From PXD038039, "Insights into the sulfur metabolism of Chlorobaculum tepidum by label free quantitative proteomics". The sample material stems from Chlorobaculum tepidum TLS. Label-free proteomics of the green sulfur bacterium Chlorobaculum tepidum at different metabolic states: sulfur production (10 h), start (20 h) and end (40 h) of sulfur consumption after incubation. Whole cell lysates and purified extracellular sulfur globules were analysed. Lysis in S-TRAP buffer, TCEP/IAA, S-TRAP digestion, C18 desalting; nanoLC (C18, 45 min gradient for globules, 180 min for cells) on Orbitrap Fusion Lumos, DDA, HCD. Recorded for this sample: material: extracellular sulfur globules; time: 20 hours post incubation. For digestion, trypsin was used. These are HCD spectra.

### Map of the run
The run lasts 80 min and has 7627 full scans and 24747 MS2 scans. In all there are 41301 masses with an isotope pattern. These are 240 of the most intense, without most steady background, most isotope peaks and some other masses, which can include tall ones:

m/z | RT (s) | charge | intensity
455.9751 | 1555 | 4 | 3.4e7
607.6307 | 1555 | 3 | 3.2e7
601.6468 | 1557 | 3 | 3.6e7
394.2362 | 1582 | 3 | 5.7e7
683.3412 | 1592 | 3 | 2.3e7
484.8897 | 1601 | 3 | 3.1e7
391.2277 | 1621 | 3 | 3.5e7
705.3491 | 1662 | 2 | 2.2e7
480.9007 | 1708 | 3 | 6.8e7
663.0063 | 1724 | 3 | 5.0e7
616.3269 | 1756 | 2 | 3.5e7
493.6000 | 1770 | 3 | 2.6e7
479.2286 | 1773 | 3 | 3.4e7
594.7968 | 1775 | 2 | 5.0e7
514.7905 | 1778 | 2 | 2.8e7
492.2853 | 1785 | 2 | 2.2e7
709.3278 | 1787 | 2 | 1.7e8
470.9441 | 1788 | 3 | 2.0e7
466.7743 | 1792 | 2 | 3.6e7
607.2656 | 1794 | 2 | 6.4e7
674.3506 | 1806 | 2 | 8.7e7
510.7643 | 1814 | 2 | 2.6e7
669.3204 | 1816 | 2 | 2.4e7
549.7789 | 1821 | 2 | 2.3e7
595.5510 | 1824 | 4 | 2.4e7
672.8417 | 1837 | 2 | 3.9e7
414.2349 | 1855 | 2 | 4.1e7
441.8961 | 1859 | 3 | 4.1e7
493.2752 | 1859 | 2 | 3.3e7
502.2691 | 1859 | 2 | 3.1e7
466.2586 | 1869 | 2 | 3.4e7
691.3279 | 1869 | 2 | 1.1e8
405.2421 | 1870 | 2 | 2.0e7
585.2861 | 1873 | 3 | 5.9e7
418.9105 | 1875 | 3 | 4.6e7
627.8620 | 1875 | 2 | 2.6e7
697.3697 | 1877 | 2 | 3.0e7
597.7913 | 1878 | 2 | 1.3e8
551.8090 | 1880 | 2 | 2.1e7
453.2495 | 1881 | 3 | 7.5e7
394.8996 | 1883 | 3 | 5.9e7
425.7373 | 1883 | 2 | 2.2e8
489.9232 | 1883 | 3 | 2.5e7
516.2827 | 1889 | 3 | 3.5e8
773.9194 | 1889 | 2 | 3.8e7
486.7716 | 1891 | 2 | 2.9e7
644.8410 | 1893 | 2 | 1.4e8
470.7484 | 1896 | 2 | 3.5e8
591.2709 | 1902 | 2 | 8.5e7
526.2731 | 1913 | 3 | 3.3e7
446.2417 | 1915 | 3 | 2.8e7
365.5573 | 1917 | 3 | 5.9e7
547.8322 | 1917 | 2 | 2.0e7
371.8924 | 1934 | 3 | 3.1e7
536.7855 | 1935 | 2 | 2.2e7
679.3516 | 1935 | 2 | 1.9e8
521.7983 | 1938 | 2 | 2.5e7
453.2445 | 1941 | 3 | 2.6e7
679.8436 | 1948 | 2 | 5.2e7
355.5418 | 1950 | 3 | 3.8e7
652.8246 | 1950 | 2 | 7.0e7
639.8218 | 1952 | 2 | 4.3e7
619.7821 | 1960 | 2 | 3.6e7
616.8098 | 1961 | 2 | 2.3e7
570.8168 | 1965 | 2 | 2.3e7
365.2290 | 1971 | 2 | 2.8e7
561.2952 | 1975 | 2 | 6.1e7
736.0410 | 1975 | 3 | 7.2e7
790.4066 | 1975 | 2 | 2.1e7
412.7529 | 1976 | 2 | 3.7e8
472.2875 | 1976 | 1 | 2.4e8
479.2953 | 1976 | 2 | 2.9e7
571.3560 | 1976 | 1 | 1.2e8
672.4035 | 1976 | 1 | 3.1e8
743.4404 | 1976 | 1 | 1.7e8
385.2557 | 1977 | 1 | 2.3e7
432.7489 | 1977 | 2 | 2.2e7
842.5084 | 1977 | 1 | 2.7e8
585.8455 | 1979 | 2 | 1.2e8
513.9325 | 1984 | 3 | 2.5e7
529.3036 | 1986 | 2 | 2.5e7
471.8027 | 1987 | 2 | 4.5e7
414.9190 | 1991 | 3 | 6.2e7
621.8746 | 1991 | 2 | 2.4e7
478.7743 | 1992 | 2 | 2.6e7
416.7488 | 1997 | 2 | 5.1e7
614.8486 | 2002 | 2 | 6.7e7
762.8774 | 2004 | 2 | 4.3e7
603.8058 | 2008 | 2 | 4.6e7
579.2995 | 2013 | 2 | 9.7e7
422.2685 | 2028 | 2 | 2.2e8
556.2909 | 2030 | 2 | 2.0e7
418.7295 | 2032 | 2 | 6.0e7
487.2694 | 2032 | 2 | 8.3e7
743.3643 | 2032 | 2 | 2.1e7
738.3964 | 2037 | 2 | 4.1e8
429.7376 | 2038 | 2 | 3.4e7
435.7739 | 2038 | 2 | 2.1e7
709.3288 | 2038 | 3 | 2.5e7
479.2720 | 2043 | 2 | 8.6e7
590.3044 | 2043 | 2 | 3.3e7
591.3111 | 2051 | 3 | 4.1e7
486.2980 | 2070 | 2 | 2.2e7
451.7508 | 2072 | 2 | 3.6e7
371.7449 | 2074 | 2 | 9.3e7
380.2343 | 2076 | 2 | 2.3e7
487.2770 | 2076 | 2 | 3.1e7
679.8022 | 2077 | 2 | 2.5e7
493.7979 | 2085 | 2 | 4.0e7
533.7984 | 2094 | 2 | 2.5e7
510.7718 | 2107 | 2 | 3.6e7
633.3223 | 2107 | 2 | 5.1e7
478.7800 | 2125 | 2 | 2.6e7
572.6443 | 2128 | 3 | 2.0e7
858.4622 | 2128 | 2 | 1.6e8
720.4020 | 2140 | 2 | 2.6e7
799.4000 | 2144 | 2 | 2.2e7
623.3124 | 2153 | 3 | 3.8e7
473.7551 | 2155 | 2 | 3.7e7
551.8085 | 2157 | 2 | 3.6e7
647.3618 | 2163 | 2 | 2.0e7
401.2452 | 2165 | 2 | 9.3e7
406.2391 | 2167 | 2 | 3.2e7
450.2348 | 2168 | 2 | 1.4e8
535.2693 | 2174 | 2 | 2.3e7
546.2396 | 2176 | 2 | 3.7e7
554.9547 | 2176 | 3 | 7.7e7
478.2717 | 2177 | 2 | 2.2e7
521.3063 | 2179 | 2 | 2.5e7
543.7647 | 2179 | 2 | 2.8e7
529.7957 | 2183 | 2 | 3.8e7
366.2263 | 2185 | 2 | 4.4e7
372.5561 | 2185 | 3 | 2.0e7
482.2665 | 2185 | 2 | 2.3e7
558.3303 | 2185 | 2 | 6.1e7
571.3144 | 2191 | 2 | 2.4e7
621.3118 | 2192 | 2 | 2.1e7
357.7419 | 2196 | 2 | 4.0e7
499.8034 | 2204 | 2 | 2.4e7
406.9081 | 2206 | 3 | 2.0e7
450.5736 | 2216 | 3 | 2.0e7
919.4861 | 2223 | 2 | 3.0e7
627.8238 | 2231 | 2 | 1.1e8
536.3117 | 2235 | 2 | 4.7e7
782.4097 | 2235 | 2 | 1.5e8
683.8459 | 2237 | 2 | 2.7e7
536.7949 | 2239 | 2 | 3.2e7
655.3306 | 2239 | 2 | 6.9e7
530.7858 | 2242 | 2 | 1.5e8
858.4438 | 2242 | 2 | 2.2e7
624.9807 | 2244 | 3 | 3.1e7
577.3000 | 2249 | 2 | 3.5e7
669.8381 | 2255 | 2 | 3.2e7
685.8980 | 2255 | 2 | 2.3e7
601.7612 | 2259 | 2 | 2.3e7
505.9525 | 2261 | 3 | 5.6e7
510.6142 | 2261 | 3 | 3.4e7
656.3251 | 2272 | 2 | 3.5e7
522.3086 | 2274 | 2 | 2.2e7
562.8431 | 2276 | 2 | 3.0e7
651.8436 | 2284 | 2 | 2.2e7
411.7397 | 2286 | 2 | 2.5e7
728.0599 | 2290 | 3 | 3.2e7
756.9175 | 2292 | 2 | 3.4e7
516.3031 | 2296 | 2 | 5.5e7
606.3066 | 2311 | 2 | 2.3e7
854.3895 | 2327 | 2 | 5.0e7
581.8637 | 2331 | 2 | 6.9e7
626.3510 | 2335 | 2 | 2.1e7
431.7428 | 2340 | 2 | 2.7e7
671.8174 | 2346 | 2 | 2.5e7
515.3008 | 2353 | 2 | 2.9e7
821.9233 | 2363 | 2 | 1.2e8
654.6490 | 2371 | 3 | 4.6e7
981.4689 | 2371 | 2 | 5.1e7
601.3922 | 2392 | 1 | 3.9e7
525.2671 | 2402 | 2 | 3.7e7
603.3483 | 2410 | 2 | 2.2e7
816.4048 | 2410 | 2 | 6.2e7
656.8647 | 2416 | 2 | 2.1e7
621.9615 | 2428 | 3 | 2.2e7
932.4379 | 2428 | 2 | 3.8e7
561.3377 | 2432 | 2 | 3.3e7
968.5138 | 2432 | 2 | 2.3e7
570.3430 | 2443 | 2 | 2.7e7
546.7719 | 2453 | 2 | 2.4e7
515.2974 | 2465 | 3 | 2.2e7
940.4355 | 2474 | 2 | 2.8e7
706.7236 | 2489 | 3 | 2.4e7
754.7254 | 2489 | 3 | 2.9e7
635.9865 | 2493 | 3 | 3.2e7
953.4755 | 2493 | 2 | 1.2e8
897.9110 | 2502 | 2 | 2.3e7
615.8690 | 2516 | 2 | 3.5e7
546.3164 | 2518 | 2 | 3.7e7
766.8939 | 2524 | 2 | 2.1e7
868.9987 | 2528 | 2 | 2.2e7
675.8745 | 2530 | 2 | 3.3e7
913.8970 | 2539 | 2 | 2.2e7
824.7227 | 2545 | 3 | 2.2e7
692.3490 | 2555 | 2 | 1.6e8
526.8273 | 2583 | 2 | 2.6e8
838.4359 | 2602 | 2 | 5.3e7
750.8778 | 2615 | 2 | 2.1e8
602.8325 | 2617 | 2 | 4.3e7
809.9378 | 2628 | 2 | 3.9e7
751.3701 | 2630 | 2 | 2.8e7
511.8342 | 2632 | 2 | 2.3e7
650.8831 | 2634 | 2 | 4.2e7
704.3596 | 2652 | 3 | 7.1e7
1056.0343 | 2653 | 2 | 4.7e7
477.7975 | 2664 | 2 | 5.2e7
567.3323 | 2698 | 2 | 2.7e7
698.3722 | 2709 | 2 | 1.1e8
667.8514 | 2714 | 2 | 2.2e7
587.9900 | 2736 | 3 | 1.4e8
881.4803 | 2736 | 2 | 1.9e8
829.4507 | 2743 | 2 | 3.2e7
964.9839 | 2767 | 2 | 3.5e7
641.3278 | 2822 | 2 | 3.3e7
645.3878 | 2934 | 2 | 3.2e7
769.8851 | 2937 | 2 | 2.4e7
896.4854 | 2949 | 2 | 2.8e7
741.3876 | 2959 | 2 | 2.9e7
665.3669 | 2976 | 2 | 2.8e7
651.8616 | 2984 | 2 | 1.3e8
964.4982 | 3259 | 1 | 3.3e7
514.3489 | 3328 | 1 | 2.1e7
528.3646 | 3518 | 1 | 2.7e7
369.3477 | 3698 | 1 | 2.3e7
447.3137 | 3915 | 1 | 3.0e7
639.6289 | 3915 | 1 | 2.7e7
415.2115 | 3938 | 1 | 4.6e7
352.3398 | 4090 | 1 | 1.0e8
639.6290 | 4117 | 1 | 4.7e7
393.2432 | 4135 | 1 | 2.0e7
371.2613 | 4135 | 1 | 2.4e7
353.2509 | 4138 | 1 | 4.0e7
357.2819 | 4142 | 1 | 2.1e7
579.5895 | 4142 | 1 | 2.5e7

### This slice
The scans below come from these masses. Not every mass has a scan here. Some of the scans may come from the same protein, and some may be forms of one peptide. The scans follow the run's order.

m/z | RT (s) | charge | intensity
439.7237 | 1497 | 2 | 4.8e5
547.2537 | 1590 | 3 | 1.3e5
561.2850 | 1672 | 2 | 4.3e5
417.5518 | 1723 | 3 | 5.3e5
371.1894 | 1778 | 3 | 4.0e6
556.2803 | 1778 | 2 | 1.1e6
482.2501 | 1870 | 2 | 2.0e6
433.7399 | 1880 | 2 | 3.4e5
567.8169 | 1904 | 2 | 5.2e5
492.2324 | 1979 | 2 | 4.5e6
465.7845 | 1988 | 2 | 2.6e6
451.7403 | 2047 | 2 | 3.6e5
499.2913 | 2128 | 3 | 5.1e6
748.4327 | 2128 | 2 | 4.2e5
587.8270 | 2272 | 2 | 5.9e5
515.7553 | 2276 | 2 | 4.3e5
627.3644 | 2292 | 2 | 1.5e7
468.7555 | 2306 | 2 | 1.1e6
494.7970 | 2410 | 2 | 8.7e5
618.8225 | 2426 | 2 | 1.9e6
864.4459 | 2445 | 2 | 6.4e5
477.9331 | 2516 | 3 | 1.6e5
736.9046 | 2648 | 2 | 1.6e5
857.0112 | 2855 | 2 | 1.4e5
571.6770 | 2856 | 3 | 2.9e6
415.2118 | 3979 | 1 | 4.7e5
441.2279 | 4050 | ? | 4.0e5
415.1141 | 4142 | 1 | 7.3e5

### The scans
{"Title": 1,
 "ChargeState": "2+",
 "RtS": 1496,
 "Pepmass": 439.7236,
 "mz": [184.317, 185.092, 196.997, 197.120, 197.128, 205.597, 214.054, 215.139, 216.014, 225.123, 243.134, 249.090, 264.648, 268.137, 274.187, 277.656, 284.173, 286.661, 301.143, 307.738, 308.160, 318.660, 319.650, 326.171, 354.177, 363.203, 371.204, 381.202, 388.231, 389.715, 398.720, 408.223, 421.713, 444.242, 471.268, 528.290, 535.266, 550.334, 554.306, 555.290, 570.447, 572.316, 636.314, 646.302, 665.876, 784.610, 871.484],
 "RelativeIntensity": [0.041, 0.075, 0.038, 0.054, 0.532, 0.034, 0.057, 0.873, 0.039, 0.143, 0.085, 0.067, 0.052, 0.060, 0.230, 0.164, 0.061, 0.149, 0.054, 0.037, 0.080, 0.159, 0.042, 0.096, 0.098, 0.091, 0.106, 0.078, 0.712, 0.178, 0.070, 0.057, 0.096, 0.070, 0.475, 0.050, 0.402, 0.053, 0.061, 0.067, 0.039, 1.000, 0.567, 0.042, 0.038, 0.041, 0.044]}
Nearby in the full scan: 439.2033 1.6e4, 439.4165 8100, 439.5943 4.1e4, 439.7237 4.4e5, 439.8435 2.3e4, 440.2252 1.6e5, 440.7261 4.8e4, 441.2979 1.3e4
Annotated peaks:
* 572.316 = y5-CH4SO
* 215.139 = a2
* 388.231 = y3
* 636.314 = y5
* 471.268 = y4-CH4SO
* 535.266 = y4
* 274.187 = y2
* 318.660 = y5^2
* 286.661 = y5-CH4SO^2
* 225.123 = b2-H2O
* 371.204 = y3-NH3
* 326.171 = b3-H2O
* 243.134 = b2
* 249.090 = internal TM[Oxidation]
* 268.137 = y4^2
Top hit: ELTM[Oxidation]NVR
P(correct): 0.99

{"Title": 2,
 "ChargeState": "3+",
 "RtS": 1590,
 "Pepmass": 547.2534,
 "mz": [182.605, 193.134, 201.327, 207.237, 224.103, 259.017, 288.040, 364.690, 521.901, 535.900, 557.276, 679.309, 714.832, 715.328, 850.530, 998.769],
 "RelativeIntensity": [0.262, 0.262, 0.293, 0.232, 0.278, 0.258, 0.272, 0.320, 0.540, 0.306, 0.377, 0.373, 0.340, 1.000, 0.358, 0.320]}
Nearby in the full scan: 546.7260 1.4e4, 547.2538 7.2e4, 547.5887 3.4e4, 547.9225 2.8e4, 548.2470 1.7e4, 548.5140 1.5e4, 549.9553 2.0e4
Annotated peaks:
* 557.276 = y8^2
* 679.309 = y10^2
* 714.832 = y11^2
* 364.690 = y5^2
Top hit: NPADENRDYRFDK
P(correct): 0.90

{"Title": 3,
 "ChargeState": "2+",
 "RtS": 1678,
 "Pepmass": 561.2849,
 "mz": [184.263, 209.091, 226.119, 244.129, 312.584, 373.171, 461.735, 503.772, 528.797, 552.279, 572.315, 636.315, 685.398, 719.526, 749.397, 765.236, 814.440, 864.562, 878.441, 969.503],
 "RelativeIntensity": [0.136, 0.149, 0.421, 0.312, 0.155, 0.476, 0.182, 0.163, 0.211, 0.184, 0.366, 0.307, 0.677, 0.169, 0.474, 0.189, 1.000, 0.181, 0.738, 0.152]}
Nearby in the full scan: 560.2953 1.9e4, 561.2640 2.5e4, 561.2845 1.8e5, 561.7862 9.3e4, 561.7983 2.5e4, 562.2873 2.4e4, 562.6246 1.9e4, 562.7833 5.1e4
Annotated peaks:
* 814.440 = y7-CH4SO
* 878.441 = y7
* 685.398 = y6-CH4SO
* 373.171 = b3
* 749.397 = y6
* 226.119 = b2-H2O
* 572.315 = y5-CH4SO
* 244.129 = b2
* 636.315 = y5
* 552.279 = parent-H2O^2
* 503.772 = y8^2
Top hit: DKELTM[Oxidation]NVR
P(correct): 0.99

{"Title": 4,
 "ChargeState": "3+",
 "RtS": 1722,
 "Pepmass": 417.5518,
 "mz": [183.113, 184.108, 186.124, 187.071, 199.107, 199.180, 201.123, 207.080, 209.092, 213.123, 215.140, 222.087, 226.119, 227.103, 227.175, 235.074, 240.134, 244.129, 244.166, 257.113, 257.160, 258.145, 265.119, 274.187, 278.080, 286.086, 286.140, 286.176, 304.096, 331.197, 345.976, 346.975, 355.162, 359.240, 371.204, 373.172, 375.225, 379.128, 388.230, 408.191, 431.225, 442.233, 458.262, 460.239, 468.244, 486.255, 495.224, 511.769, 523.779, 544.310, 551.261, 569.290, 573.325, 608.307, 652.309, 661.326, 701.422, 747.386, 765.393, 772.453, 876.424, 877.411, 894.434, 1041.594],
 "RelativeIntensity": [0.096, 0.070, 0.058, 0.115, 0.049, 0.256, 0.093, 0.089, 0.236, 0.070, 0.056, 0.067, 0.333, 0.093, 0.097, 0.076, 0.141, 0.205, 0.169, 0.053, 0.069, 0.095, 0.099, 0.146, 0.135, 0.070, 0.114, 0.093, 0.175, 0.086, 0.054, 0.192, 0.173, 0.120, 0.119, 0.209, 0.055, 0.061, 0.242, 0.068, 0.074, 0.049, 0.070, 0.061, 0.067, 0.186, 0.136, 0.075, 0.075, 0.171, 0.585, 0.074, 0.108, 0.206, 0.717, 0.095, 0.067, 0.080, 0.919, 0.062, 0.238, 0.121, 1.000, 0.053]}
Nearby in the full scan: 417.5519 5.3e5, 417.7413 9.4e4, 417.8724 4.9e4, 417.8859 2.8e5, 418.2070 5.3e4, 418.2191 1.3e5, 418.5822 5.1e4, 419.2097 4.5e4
Annotated peaks:
* 894.434 = y7
* 765.393 = y6
* 652.309 = y5
* 551.261 = y4
* 388.230 = y3
* 876.424 = y7-H2O
* 373.172 = internal DKE
* 244.129 = internal DK
* 486.255 = b4
* 355.162 = internal DKE-H2O
* 274.187 = y2
* 240.134 = internal KE-H2O
* 278.080 = internal M[Dioxidation]N
* 877.411 = y7-NH3
* 371.204 = y3-NH3
* 258.145 = internal KE
* 201.123 = a2
* 747.386 = y6-H2O
* 511.769 = y8^2
* 458.262 = a4
* 257.160 = y2-NH3
* 468.244 = b4-H2O
* 379.128 = internal TM[Dioxidation]N
* 215.140 = internal LT
Top hit: LDKELTM[Dioxidation]NVR
P(correct): 0.90

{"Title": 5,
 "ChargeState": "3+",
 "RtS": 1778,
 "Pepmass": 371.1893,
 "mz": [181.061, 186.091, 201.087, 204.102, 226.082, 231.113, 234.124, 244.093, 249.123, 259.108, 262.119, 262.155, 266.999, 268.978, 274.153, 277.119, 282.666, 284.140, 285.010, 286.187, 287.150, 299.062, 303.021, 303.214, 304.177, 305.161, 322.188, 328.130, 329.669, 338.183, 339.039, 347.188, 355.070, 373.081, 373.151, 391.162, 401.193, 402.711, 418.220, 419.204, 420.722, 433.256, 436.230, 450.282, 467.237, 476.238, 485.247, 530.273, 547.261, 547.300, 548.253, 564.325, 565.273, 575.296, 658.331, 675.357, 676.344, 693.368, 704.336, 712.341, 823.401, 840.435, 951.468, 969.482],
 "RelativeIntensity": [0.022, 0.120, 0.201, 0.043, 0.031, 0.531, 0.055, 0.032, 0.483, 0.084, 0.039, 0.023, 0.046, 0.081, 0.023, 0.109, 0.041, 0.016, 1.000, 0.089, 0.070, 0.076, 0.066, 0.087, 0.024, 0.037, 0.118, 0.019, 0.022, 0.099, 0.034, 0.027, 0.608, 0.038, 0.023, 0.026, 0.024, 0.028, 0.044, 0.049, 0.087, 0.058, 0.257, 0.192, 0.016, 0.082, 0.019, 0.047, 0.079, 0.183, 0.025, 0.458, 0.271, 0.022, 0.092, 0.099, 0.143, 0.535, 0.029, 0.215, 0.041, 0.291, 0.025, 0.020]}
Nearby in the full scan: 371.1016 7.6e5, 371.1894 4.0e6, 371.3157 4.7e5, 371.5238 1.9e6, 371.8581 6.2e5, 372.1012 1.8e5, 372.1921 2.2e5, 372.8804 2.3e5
Annotated peaks:
* 693.368 = y5
* 564.325 = y4
* 840.435 = y6
* 450.282 = y3
* 547.300 = y4-NH3
* 676.344 = y5-NH3
* 338.183 = y5-H2O^2
* 675.357 = y5-H2O
* 286.187 = y2-NH3
* 303.214 = y2
* 420.722 = y6^2
* 476.238 = y7-H2O^2
* 547.261 = internal ENFR
* 433.256 = y3-NH3
* 418.220 = internal NFR
* 282.666 = y4^2
* 347.188 = y5^2
* 391.162 = internal FEN
* 951.468 = y7-H2O
* 373.151 = internal FEN-H2O
* 274.153 = y4-NH3^2
* 969.482 = y7
* 485.247 = y7^2
Top hit: AAEFENFRK
P(correct): 0.99

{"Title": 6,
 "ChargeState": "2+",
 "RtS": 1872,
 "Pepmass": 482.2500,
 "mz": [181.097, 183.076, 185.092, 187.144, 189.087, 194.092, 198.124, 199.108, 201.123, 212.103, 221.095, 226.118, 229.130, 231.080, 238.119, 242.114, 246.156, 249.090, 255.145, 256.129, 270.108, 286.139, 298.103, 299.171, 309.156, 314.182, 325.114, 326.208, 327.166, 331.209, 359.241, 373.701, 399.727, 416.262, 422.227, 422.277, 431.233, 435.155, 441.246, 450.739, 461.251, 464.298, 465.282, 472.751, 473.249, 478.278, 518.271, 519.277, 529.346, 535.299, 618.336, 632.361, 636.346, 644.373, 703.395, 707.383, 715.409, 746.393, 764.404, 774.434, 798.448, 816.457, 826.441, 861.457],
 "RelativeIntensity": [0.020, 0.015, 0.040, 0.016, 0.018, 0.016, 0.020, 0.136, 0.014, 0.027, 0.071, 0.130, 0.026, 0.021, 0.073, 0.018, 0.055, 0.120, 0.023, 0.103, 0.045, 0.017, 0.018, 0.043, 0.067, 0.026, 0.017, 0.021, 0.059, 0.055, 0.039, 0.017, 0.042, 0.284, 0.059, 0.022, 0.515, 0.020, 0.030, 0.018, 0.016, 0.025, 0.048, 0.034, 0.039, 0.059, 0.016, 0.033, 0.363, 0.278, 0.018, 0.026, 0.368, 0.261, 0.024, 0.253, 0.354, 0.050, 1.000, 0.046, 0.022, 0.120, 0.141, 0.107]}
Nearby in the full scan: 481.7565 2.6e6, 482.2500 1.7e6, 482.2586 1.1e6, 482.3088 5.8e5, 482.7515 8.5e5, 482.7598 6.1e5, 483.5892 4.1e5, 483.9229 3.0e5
Annotated peaks:
* 529.346 = y5
* 715.409 = y7
* 416.262 = y4
* 644.373 = y6
* 816.457 = y8
* 249.090 = b2
* 221.095 = a2
* 246.156 = y2
* 399.727 = y8-H2O^2
* 185.092 = b2-CH4SO
* 473.249 = parent-H2O^2
* 359.241 = y3
* 229.130 = y2-NH3
* 798.448 = y8-H2O
* 231.080 = b2-H2O
* 435.155 = b4
* 286.139 = internal DLG
Top hit: M[Oxidation]TADLGIAR
P(correct): 0.99
Probable second peptide in the scan: TPGATGFGVR (2+), giving b2 199.108, b3 256.129, b4 327.166, y3 331.209, y4 478.278, y5 535.299, y6 636.346, y7 707.383, y8 764.404, y9 861.457

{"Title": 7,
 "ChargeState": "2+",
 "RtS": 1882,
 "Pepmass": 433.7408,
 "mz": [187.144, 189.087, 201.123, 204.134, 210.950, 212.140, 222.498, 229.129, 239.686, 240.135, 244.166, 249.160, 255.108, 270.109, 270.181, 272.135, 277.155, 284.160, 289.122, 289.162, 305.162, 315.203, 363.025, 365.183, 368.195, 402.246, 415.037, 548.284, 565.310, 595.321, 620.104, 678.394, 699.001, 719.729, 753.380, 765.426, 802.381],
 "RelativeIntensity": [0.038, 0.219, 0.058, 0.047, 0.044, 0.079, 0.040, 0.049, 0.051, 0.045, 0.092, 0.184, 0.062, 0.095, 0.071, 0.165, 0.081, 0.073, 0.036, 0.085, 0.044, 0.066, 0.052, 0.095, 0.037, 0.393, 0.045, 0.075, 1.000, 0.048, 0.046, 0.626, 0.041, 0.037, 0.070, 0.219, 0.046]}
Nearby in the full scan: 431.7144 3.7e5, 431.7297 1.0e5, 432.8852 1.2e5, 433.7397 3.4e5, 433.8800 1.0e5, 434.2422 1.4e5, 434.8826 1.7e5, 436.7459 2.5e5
Annotated peaks:
* 565.310 = y4
* 678.394 = y5
* 402.246 = y3
* 189.087 = b2
* 765.426 = y6
* 249.160 = internal LY-CO
* 272.135 = y2-NH3
* 289.162 = y2
* 277.155 = internal LY
* 548.284 = y4-NH3
* 284.160 = b3-H2O
* 201.123 = internal SL
Top hit: TSLYLNR
P(correct): 0.95

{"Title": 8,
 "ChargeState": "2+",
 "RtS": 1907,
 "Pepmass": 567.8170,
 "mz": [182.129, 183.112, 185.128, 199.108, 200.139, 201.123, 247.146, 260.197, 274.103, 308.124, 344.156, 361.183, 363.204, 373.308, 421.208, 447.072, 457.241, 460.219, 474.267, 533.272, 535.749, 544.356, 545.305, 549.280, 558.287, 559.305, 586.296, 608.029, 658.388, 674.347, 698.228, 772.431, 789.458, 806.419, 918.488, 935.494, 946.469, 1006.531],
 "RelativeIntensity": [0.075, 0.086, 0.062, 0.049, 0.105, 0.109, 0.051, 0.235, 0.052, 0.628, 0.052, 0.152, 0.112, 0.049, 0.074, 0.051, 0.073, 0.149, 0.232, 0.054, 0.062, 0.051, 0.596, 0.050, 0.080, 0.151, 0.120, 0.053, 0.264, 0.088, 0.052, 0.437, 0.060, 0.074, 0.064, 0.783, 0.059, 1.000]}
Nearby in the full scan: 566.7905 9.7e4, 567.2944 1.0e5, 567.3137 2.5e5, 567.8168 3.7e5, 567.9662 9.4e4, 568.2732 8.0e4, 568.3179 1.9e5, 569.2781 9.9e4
Annotated peaks:
* 1006.531 = y9
* 935.494 = y8
* 545.305 = y5
* 772.431 = y7
* 658.388 = y6
* 474.267 = y4
* 361.183 = y3
* 559.305 = parent-NH3^2
* 460.219 = b4-NH3
* 363.204 = b3
* 200.139 = b2
* 183.112 = b2-NH3
* 182.129 = b2-H2O
* 457.241 = y4-NH3
* 185.128 = internal LA
* 344.156 = y3-NH3
Top hit: KAYNLAIGER
P(correct): 0.99

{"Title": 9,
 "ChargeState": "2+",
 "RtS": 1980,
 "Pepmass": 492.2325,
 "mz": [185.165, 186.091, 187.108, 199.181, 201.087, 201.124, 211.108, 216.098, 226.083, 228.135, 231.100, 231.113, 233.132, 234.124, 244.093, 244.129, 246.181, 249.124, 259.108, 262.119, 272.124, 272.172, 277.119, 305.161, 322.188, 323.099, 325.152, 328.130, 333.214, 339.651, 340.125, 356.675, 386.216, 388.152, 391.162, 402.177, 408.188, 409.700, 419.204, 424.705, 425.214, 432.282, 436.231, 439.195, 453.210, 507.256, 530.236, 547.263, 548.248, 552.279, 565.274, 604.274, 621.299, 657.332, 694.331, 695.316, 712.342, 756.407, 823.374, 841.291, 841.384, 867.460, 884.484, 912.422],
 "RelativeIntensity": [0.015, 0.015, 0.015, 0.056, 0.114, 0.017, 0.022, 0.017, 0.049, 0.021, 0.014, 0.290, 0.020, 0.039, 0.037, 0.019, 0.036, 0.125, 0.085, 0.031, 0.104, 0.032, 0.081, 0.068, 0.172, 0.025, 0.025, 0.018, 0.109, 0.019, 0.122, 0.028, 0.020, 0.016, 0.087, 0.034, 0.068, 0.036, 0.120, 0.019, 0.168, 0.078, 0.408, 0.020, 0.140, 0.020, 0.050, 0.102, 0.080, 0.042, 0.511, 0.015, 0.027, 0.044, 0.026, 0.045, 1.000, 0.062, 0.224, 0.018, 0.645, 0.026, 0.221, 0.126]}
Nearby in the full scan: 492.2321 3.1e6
Relative to scan 5, this peptide measures about 128.10 Da lighter. Moved by the same mass, divided by the ion's charge: scan 5's y3 to 322.188 (y2 here), y4 to 436.231 (y3 here), y5 to 565.274 (y4 here), y6 to 712.342 (y5 here), y6^2 to 356.675 (y5^2 here).
Annotated peaks:
* 712.342 = y5
* 841.384 = y6
* 565.274 = y4
* 436.231 = y3
* 823.374 = y6-H2O
* 322.188 = y2
* 912.422 = y7
* 249.124 = internal EF-CO
* 419.204 = y3-NH3
* 201.087 = internal AE
* 272.124 = b3
* 547.263 = y4-H2O
* 391.162 = internal FEN
* 259.108 = internal EF-H2O
* 277.119 = internal EF
* 548.248 = y4-NH3
* 305.161 = y2-NH3
* 226.083 = internal EN-H2O
* 695.316 = y5-NH3
* 234.124 = internal NF-CO
* 244.093 = internal EN
* 262.119 = internal NF
* 356.675 = y5^2
* 694.331 = y5-H2O
* 244.129 = a3
* 216.098 = internal EN-CO
Top hit: AAEFENFR
P(correct): 0.99

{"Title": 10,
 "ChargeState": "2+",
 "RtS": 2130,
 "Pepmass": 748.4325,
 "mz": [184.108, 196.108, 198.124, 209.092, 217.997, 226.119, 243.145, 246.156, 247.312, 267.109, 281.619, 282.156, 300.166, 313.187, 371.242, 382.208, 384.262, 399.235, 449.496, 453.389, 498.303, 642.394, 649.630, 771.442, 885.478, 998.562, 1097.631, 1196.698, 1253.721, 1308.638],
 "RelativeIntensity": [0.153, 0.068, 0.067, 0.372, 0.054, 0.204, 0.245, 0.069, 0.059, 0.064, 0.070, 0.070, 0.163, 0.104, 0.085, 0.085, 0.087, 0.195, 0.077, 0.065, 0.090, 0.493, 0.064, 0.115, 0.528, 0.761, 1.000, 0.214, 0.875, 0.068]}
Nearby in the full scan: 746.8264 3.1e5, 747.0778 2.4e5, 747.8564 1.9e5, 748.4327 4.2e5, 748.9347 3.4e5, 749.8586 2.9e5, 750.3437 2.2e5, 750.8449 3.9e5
Annotated peaks:
* 1097.631 = y10
* 1253.721 = y12
* 998.562 = y9
* 885.478 = y8
* 642.394 = y6
* 243.145 = b2
* 1196.698 = y11
* 226.119 = b2-NH3
* 399.235 = b4
* 300.166 = b3
* 771.442 = y7
* 498.303 = b5
* 384.262 = internal KGVV
* 371.242 = a4
* 382.208 = b4-NH3
* 282.156 = b3-H2O
* 246.156 = y2
Top hit: NKGVVLNEPSIVAR
P(correct): 0.99

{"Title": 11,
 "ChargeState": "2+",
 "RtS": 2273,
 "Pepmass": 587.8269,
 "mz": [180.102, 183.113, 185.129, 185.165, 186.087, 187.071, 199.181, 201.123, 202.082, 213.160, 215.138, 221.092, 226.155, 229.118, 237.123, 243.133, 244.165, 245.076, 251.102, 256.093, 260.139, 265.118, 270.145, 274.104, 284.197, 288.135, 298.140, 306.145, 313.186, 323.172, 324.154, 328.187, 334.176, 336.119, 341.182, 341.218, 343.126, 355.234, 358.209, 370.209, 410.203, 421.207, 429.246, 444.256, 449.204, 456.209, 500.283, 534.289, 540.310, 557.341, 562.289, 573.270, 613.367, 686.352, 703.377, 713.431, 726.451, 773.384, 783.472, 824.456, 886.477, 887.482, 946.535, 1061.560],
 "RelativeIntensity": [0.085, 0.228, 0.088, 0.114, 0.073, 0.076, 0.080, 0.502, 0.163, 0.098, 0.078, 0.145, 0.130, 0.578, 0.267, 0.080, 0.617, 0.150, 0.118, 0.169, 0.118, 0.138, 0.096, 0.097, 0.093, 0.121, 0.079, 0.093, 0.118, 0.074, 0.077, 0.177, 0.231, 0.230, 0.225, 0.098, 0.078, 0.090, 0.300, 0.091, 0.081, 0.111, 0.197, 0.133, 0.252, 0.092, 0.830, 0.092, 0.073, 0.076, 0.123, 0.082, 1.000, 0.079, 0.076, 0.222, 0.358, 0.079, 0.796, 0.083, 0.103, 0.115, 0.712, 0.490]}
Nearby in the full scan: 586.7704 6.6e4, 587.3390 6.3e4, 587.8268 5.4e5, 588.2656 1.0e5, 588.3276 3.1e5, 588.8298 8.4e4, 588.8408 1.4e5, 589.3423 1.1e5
Annotated peaks:
* 613.367 = y6
* 500.283 = y5
* 783.472 = y8
* 946.535 = y9
* 244.165 = y2
* 229.118 = b2
* 201.123 = a2
* 1061.560 = y10
* 726.451 = y7
* 358.209 = y3
* 449.204 = b4
* 334.176 = internal YGL
* 336.119 = internal DYG
* 341.182 = y3-NH3
* 429.246 = y4
* 221.092 = internal YG
* 226.155 = y2-H2O
* 562.289 = b5
* 421.207 = a4
* 284.197 = internal GLI
* 534.289 = a5
* 370.209 = internal IAAN
* 355.234 = internal GLIA
* 185.129 = internal IA
* 186.087 = internal AN
Top hit: IDYGLIAANPK
P(correct): 0.99

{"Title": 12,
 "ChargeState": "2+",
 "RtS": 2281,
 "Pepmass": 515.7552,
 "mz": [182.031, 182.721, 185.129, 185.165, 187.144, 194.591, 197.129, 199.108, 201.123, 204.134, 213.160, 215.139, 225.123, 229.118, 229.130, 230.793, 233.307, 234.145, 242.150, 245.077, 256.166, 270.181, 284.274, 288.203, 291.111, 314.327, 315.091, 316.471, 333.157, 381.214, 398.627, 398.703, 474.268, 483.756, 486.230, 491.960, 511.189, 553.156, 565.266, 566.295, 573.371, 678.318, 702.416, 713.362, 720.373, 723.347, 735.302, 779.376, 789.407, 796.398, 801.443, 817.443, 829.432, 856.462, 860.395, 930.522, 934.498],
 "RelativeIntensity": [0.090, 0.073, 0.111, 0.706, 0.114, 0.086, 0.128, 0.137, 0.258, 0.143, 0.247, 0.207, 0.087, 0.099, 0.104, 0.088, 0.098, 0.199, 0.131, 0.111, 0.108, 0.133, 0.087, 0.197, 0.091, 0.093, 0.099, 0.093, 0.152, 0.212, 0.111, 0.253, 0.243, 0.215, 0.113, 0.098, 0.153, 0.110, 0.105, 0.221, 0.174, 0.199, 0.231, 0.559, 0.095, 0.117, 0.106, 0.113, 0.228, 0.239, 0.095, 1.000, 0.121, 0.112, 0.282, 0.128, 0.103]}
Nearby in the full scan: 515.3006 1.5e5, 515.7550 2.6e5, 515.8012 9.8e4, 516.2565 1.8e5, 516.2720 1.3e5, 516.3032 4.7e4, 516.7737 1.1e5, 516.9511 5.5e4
Annotated peaks:
* 713.362 = y6
* 860.395 = y7
* 796.398 = y7-CH4SO
* 566.295 = y5
* 483.756 = parent-CH4SO^2
* 381.214 = y3
* 234.145 = y2
Top hit: GLM[Oxidation]FGQFSK
P(correct): 0.90

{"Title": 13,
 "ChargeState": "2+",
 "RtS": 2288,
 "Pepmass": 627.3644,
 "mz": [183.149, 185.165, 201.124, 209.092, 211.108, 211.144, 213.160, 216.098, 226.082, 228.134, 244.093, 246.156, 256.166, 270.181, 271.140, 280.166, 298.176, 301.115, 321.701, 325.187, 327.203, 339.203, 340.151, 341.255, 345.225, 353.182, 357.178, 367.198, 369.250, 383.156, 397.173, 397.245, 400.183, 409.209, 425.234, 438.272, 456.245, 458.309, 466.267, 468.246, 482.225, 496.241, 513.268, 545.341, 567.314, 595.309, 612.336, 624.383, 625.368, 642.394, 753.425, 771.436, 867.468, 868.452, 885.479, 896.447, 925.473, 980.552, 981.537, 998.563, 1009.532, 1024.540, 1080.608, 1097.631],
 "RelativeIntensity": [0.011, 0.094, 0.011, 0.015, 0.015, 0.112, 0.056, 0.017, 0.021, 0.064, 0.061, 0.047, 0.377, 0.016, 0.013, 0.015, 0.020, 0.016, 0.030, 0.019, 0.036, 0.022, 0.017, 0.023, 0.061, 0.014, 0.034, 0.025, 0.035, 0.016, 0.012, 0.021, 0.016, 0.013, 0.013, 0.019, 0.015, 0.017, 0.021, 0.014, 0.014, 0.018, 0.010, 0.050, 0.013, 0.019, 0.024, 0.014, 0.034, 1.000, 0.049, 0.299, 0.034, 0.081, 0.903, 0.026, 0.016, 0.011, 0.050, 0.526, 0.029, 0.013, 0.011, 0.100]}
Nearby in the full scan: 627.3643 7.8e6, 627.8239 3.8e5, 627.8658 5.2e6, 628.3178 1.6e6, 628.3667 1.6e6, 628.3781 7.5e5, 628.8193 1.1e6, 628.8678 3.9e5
Against scan 10, the neutral mass is about 242.14 Da lighter. Recurring here: that scan's y2, y6, y7, y8, y9 and y10. Shifted by that mass: that scan's b5 to 256.166 (b3 here).
Annotated peaks:
* 642.394 = y6
* 885.479 = y8
* 998.563 = y9
* 256.166 = b3
* 771.436 = y7
* 1097.631 = y10
* 185.165 = internal VL-CO
* 868.452 = y8-NH3
* 228.134 = internal LN
* 244.093 = internal NE
* 345.225 = y3
* 213.160 = internal VL
* 545.341 = y5
* 981.537 = y9-NH3
* 753.425 = y7-H2O
* 246.156 = y2
* 327.203 = internal VLN
* 369.250 = b4
* 357.178 = internal LNE
* 867.468 = y8-H2O
* 625.368 = y6-NH3
* 321.701 = y6^2
* 612.336 = b6
* 341.255 = a4
* 466.267 = b5-NH3
* 226.082 = internal NE-H2O
* 397.245 = internal PSIV
* 298.176 = internal PSI
* 595.309 = b6-NH3
* 458.309 = y4
* 216.098 = internal NE-CO
* 280.166 = internal PSI-H2O
* 456.245 = internal VLNE
* 624.383 = y6-H2O
* 980.552 = y9-H2O
* 1080.608 = y10-NH3
* 201.124 = internal SI
Top hit: GVVLNEPSIVAR
P(correct): 0.99

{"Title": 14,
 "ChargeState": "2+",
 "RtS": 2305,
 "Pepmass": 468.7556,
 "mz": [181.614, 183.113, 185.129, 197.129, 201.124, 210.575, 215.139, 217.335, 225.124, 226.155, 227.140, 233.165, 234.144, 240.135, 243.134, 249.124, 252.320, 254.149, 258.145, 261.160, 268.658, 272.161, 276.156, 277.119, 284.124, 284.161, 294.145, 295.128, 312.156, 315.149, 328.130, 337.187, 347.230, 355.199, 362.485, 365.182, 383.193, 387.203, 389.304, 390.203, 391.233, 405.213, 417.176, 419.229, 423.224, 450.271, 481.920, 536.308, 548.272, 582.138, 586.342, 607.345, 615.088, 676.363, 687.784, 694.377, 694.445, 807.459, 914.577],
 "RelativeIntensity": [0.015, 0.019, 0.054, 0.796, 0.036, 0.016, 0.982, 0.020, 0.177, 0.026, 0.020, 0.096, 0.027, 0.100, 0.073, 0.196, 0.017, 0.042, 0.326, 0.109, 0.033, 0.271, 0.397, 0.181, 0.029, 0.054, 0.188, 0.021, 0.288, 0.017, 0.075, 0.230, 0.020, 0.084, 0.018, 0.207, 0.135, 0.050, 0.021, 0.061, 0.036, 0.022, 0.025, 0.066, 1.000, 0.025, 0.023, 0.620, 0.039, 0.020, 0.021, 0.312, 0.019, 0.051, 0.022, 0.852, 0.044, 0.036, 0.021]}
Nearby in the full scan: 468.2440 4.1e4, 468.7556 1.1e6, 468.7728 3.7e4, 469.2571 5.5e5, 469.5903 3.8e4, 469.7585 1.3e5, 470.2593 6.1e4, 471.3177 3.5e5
Annotated peaks:
* 423.224 = y3
* 215.139 = a2
* 694.377 = y6
* 536.308 = y4
* 276.156 = y2
* 258.145 = y2-H2O
* 607.345 = y5
* 312.156 = b3-H2O
* 272.161 = internal LSA
* 249.124 = internal FE-CO
* 277.119 = internal FE
* 225.124 = b2-H2O
* 383.193 = b4-H2O
* 261.160 = internal IF
* 233.165 = internal IF-CO
* 243.134 = b2
* 419.229 = internal SAIF
* 390.203 = internal IFE
* 185.129 = internal AI
* 676.363 = y6-H2O
* 254.149 = internal LSA-H2O
* 201.124 = internal LS
* 807.459 = y7
* 268.658 = y4^2
* 405.213 = y3-H2O
* 183.113 = internal LS-H2O
Top hit: ELSAIFEK
P(correct): 0.99

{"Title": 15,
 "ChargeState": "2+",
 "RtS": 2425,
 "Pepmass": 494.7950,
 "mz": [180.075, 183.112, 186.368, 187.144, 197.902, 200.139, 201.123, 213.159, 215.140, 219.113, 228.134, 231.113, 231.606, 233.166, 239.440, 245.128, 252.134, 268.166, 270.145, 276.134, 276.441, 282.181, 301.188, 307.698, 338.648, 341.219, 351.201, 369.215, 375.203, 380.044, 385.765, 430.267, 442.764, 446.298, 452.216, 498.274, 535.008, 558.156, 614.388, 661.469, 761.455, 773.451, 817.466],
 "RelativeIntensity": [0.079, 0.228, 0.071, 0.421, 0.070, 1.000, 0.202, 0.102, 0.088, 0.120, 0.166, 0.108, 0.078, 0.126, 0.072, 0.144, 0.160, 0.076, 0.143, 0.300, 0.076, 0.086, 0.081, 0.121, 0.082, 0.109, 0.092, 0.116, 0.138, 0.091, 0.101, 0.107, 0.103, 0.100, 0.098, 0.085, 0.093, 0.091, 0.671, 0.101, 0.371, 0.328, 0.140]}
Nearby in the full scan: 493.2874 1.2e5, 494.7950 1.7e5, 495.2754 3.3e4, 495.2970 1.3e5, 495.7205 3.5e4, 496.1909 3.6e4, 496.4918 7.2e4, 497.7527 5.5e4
Annotated peaks:
* 200.139 = a2
* 614.388 = y6
* 761.455 = y7
* 228.134 = b2
* 252.134 = internal PAT-H2O
* 270.145 = internal PAT
* 375.203 = b3
* 307.698 = y6^2
* 369.215 = internal PATV
* 446.298 = y4
* 215.140 = y4-NH3^2
Top hit: NLFPATVVK
P(correct): 0.90

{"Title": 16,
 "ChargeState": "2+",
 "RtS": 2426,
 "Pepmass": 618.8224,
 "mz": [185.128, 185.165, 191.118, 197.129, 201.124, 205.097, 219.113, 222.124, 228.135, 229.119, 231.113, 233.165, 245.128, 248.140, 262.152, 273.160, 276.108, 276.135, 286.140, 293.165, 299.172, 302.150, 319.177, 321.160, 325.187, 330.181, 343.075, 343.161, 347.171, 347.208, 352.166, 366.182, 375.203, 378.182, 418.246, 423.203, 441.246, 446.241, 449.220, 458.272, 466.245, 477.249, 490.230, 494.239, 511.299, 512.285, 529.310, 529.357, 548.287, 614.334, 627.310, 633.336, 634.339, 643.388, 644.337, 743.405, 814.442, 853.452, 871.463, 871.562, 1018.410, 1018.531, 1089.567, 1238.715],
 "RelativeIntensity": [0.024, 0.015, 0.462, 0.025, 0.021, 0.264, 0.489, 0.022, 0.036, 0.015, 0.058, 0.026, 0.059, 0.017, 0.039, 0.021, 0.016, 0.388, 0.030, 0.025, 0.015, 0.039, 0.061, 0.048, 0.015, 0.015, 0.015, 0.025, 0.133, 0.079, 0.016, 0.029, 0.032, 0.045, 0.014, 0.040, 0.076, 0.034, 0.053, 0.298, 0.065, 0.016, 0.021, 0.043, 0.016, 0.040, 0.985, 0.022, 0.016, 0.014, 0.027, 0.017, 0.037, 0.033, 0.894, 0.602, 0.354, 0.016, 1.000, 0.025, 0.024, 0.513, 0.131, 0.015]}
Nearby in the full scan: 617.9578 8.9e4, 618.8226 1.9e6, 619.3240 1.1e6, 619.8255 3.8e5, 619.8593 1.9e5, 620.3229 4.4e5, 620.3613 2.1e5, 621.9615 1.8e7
Annotated peaks:
* 871.463 = y9
* 529.310 = y5
* 644.337 = y6
* 743.405 = y7
* 1018.531 = y10
* 219.113 = b2
* 191.118 = a2
* 276.135 = internal AFG
* 814.442 = y8
* 458.272 = y4
* 205.097 = internal FG
* 347.171 = internal AFGA
* 1089.567 = y11
* 441.246 = y4-NH3
* 466.245 = a5
* 494.239 = b5
* 512.285 = y5-NH3
* 423.203 = b4
* 262.152 = y2
* 228.135 = internal GAV
* 375.203 = internal FGAV
* 286.140 = internal AVD
* 366.182 = b3
* 627.310 = y6-NH3
* 343.161 = internal GAVD
* 197.129 = internal PV
* 511.299 = y5-H2O
* 853.452 = y9-H2O
Top hit: FAFGAVDAPVSR
P(correct): 0.99

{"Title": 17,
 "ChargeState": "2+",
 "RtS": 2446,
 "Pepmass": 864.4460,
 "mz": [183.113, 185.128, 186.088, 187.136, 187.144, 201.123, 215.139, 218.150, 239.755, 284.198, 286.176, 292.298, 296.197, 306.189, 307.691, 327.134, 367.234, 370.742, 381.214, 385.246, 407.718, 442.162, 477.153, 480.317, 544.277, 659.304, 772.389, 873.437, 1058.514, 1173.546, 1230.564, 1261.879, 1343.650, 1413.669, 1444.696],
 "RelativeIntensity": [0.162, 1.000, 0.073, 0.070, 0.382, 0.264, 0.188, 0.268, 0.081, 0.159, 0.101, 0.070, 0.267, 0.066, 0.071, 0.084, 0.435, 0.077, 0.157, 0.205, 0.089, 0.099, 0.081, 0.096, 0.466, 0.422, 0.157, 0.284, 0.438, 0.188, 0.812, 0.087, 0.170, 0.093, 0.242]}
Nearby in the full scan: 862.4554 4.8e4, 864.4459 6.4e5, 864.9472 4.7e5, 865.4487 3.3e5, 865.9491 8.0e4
Annotated peaks: -
Top hit: none found

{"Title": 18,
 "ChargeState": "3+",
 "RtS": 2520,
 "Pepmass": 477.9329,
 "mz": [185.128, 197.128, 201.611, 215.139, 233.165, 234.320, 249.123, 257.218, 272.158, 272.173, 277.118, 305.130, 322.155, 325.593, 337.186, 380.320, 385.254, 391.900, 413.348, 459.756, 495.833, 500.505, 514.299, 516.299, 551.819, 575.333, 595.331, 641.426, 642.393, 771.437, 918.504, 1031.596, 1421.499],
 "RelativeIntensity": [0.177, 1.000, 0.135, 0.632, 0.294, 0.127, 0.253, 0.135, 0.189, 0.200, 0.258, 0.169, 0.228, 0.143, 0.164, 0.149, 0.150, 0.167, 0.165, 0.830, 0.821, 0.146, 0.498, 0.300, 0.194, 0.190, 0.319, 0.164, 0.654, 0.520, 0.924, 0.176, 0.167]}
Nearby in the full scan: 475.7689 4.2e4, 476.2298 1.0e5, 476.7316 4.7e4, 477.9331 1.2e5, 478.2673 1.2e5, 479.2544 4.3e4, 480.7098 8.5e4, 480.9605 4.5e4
Relative to scan 14, this peptide measures about 495.28 Da heavier. Shifted by that mass, divided by the ion's charge: that scan's y2 to 771.437 (y6 here), y4 to 1031.596 (y8 here), y4^2 to 516.299 (y8^2 here).
Annotated peaks:
* 918.504 = b8
* 459.756 = b8^2
* 642.393 = y5
* 215.139 = a2
* 771.437 = y6
* 514.299 = y4
* 595.331 = y10^2
* 516.299 = y8^2
* 277.118 = internal FE
* 249.123 = internal FE-CO
* 272.173 = y2
* 551.819 = y9^2
* 272.158 = internal LSA
* 185.128 = internal AI
* 1031.596 = y8
* 385.254 = y3
Top hit: ELSAIFEKELPR
P(correct): 0.99

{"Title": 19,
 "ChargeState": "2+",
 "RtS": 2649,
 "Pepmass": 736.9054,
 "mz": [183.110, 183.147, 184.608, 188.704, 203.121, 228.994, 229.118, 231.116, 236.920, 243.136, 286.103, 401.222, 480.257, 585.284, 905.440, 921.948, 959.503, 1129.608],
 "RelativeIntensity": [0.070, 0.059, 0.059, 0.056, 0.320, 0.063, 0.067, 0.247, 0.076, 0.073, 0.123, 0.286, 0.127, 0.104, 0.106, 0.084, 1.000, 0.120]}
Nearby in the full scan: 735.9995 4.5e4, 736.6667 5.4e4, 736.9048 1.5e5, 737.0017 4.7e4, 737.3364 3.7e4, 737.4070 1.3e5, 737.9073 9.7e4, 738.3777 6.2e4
Annotated peaks:
* 959.503 = y9
* 203.121 = a2
* 401.222 = b4
* 231.116 = b2
* 480.257 = y9^2
* 1129.608 = y11
* 585.284 = internal PSGITE
* 229.118 = internal EV
Top hit: MVIGIPSGITEVEK
P(correct): 0.90

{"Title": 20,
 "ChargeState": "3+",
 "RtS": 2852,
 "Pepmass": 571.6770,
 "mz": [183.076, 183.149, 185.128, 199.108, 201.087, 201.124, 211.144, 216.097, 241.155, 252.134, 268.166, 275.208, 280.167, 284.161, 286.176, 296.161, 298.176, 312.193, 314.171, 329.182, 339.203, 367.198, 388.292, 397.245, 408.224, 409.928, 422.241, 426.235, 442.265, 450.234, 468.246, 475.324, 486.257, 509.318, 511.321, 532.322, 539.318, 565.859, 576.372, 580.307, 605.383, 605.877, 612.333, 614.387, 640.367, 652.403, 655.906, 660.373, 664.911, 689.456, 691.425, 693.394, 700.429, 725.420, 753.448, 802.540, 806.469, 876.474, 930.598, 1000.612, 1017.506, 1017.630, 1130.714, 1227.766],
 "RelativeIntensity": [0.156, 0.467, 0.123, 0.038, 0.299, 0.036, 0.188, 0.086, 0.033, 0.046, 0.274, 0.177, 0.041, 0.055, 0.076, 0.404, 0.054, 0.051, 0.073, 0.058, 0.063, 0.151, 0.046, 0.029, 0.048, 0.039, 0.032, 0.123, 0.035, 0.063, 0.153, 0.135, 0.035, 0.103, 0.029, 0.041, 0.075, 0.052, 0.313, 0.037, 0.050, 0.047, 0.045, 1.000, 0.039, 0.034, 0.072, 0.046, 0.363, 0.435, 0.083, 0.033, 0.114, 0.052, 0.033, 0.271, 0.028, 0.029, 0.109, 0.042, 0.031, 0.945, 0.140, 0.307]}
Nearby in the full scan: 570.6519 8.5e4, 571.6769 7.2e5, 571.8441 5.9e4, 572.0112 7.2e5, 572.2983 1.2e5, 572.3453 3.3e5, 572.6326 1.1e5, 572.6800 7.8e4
Annotated peaks:
* 614.387 = y11^2
* 1017.630 = y9
* 183.149 = internal PI-CO
* 689.456 = y6
* 296.161 = b3-H2O
* 664.911 = y12^2
* 576.372 = y5
* 1227.766 = y11
* 201.087 = b2
* 802.540 = y7
* 211.144 = internal PI
* 275.208 = y2
* 183.076 = b2-H2O
* 468.246 = b5-H2O
* 367.198 = b4-H2O
* 1130.714 = y10
* 475.324 = y4
* 426.235 = internal PISQ
* 185.128 = internal AI
* 700.429 = y13^2
* 930.598 = y8
* 509.318 = y9^2
* 216.097 = internal SQ
* 691.425 = y13-H2O^2
* 286.176 = a3
* 539.318 = internal PISQI
* 314.171 = b3
* 655.906 = y12-H2O^2
* 329.182 = internal ISQ
* 298.176 = internal PIS
* 565.859 = y10^2
* 312.193 = internal TPI
* 605.383 = y11-H2O^2
* 605.877 = y11-NH3^2
* 388.292 = y3
* 1000.612 = y9-NH3
* 280.167 = internal PIS-H2O
* 199.108 = internal TP
* 201.124 = internal IS
* 442.265 = internal ISQI
* 486.257 = b5
* 652.403 = internal PISQII
Top hit: EAIATPISQIITSIKK
P(correct): 0.99

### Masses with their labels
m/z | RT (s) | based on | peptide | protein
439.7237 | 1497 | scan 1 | ELTM[Oxidation]NVR | mreB-1
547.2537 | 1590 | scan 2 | NPADENRDYRFDK | Muramoyltetrapeptide carboxypeptidase, putative (Q8KAC7)
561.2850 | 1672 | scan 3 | DKELTM[Oxidation]NVR | mreB-1
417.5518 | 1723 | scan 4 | LDKELTM[Dioxidation]NVR | mreB-1
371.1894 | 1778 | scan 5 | AAEFENFRK | grpE
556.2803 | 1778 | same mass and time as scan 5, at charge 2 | AAEFENFRK | grpE
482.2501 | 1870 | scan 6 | M[Oxidation]TADLGIAR | rbfA
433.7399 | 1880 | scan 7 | TSLYLNR | Muramoyltetrapeptide carboxypeptidase, putative (Q8KAC7)
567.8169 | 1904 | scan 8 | KAYNLAIGER | mreB-1
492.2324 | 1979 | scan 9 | AAEFENFR | grpE
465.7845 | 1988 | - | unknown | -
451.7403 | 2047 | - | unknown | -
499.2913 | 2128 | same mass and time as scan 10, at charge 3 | NKGVVLNEPSIVAR | mreB-1
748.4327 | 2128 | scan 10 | NKGVVLNEPSIVAR | mreB-1
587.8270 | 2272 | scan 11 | IDYGLIAANPK | Muramoyltetrapeptide carboxypeptidase, putative (Q8KAC7)
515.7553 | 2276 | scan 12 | GLM[Oxidation]FGQFSK | Muramoyltetrapeptide carboxypeptidase, putative (Q8KAC7)
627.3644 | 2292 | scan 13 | GVVLNEPSIVAR | mreB-1
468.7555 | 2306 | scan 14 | ELSAIFEK | rbfA
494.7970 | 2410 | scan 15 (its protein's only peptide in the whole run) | NLFPATVVK | ABC transporter, ATP-binding protein (Q8KEM0) (rests on one peptide)
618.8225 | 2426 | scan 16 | FAFGAVDAPVSR | Muramoyltetrapeptide carboxypeptidase, putative (Q8KAC7)
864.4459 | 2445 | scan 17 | unknown | -
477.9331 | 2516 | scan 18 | ELSAIFEKELPR | rbfA
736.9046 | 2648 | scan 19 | MVIGIPSGITEVEK | mreB-1
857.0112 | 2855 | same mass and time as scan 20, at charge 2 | EAIATPISQIITSIKK | mreB-1
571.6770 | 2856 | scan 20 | EAIATPISQIITSIKK | mreB-1
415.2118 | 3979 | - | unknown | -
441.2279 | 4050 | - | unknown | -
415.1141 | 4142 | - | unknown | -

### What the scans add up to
- Scans 1, 3, 4, 8, 10, 13, 19 and 20: 8 peptides of Cell shape-determining protein MreB (mreB-1, Q8KEY5). These scans cover residues 26-39, 103-116, 197-206, 221-230 and 251-266 of its 342 residues.
- Scans 2, 7, 11, 12 and 16: 5 peptides of Muramoyltetrapeptide carboxypeptidase, putative (CT2236, Q8KAC7). These scans cover residues 46-52, 96-106, 238-259 and 304-315 of its 315 residues.
- Scans 5 and 9: 2 peptides of Protein GrpE (grpE, Q8KCD7). These scans cover residues 63-71 of its 194 residues.
- Scans 6, 14 and 18: 3 peptides of Ribosome-binding factor A (rbfA, Q8KFT0). These scans cover residues 15-26 and 38-46 of its 120 residues.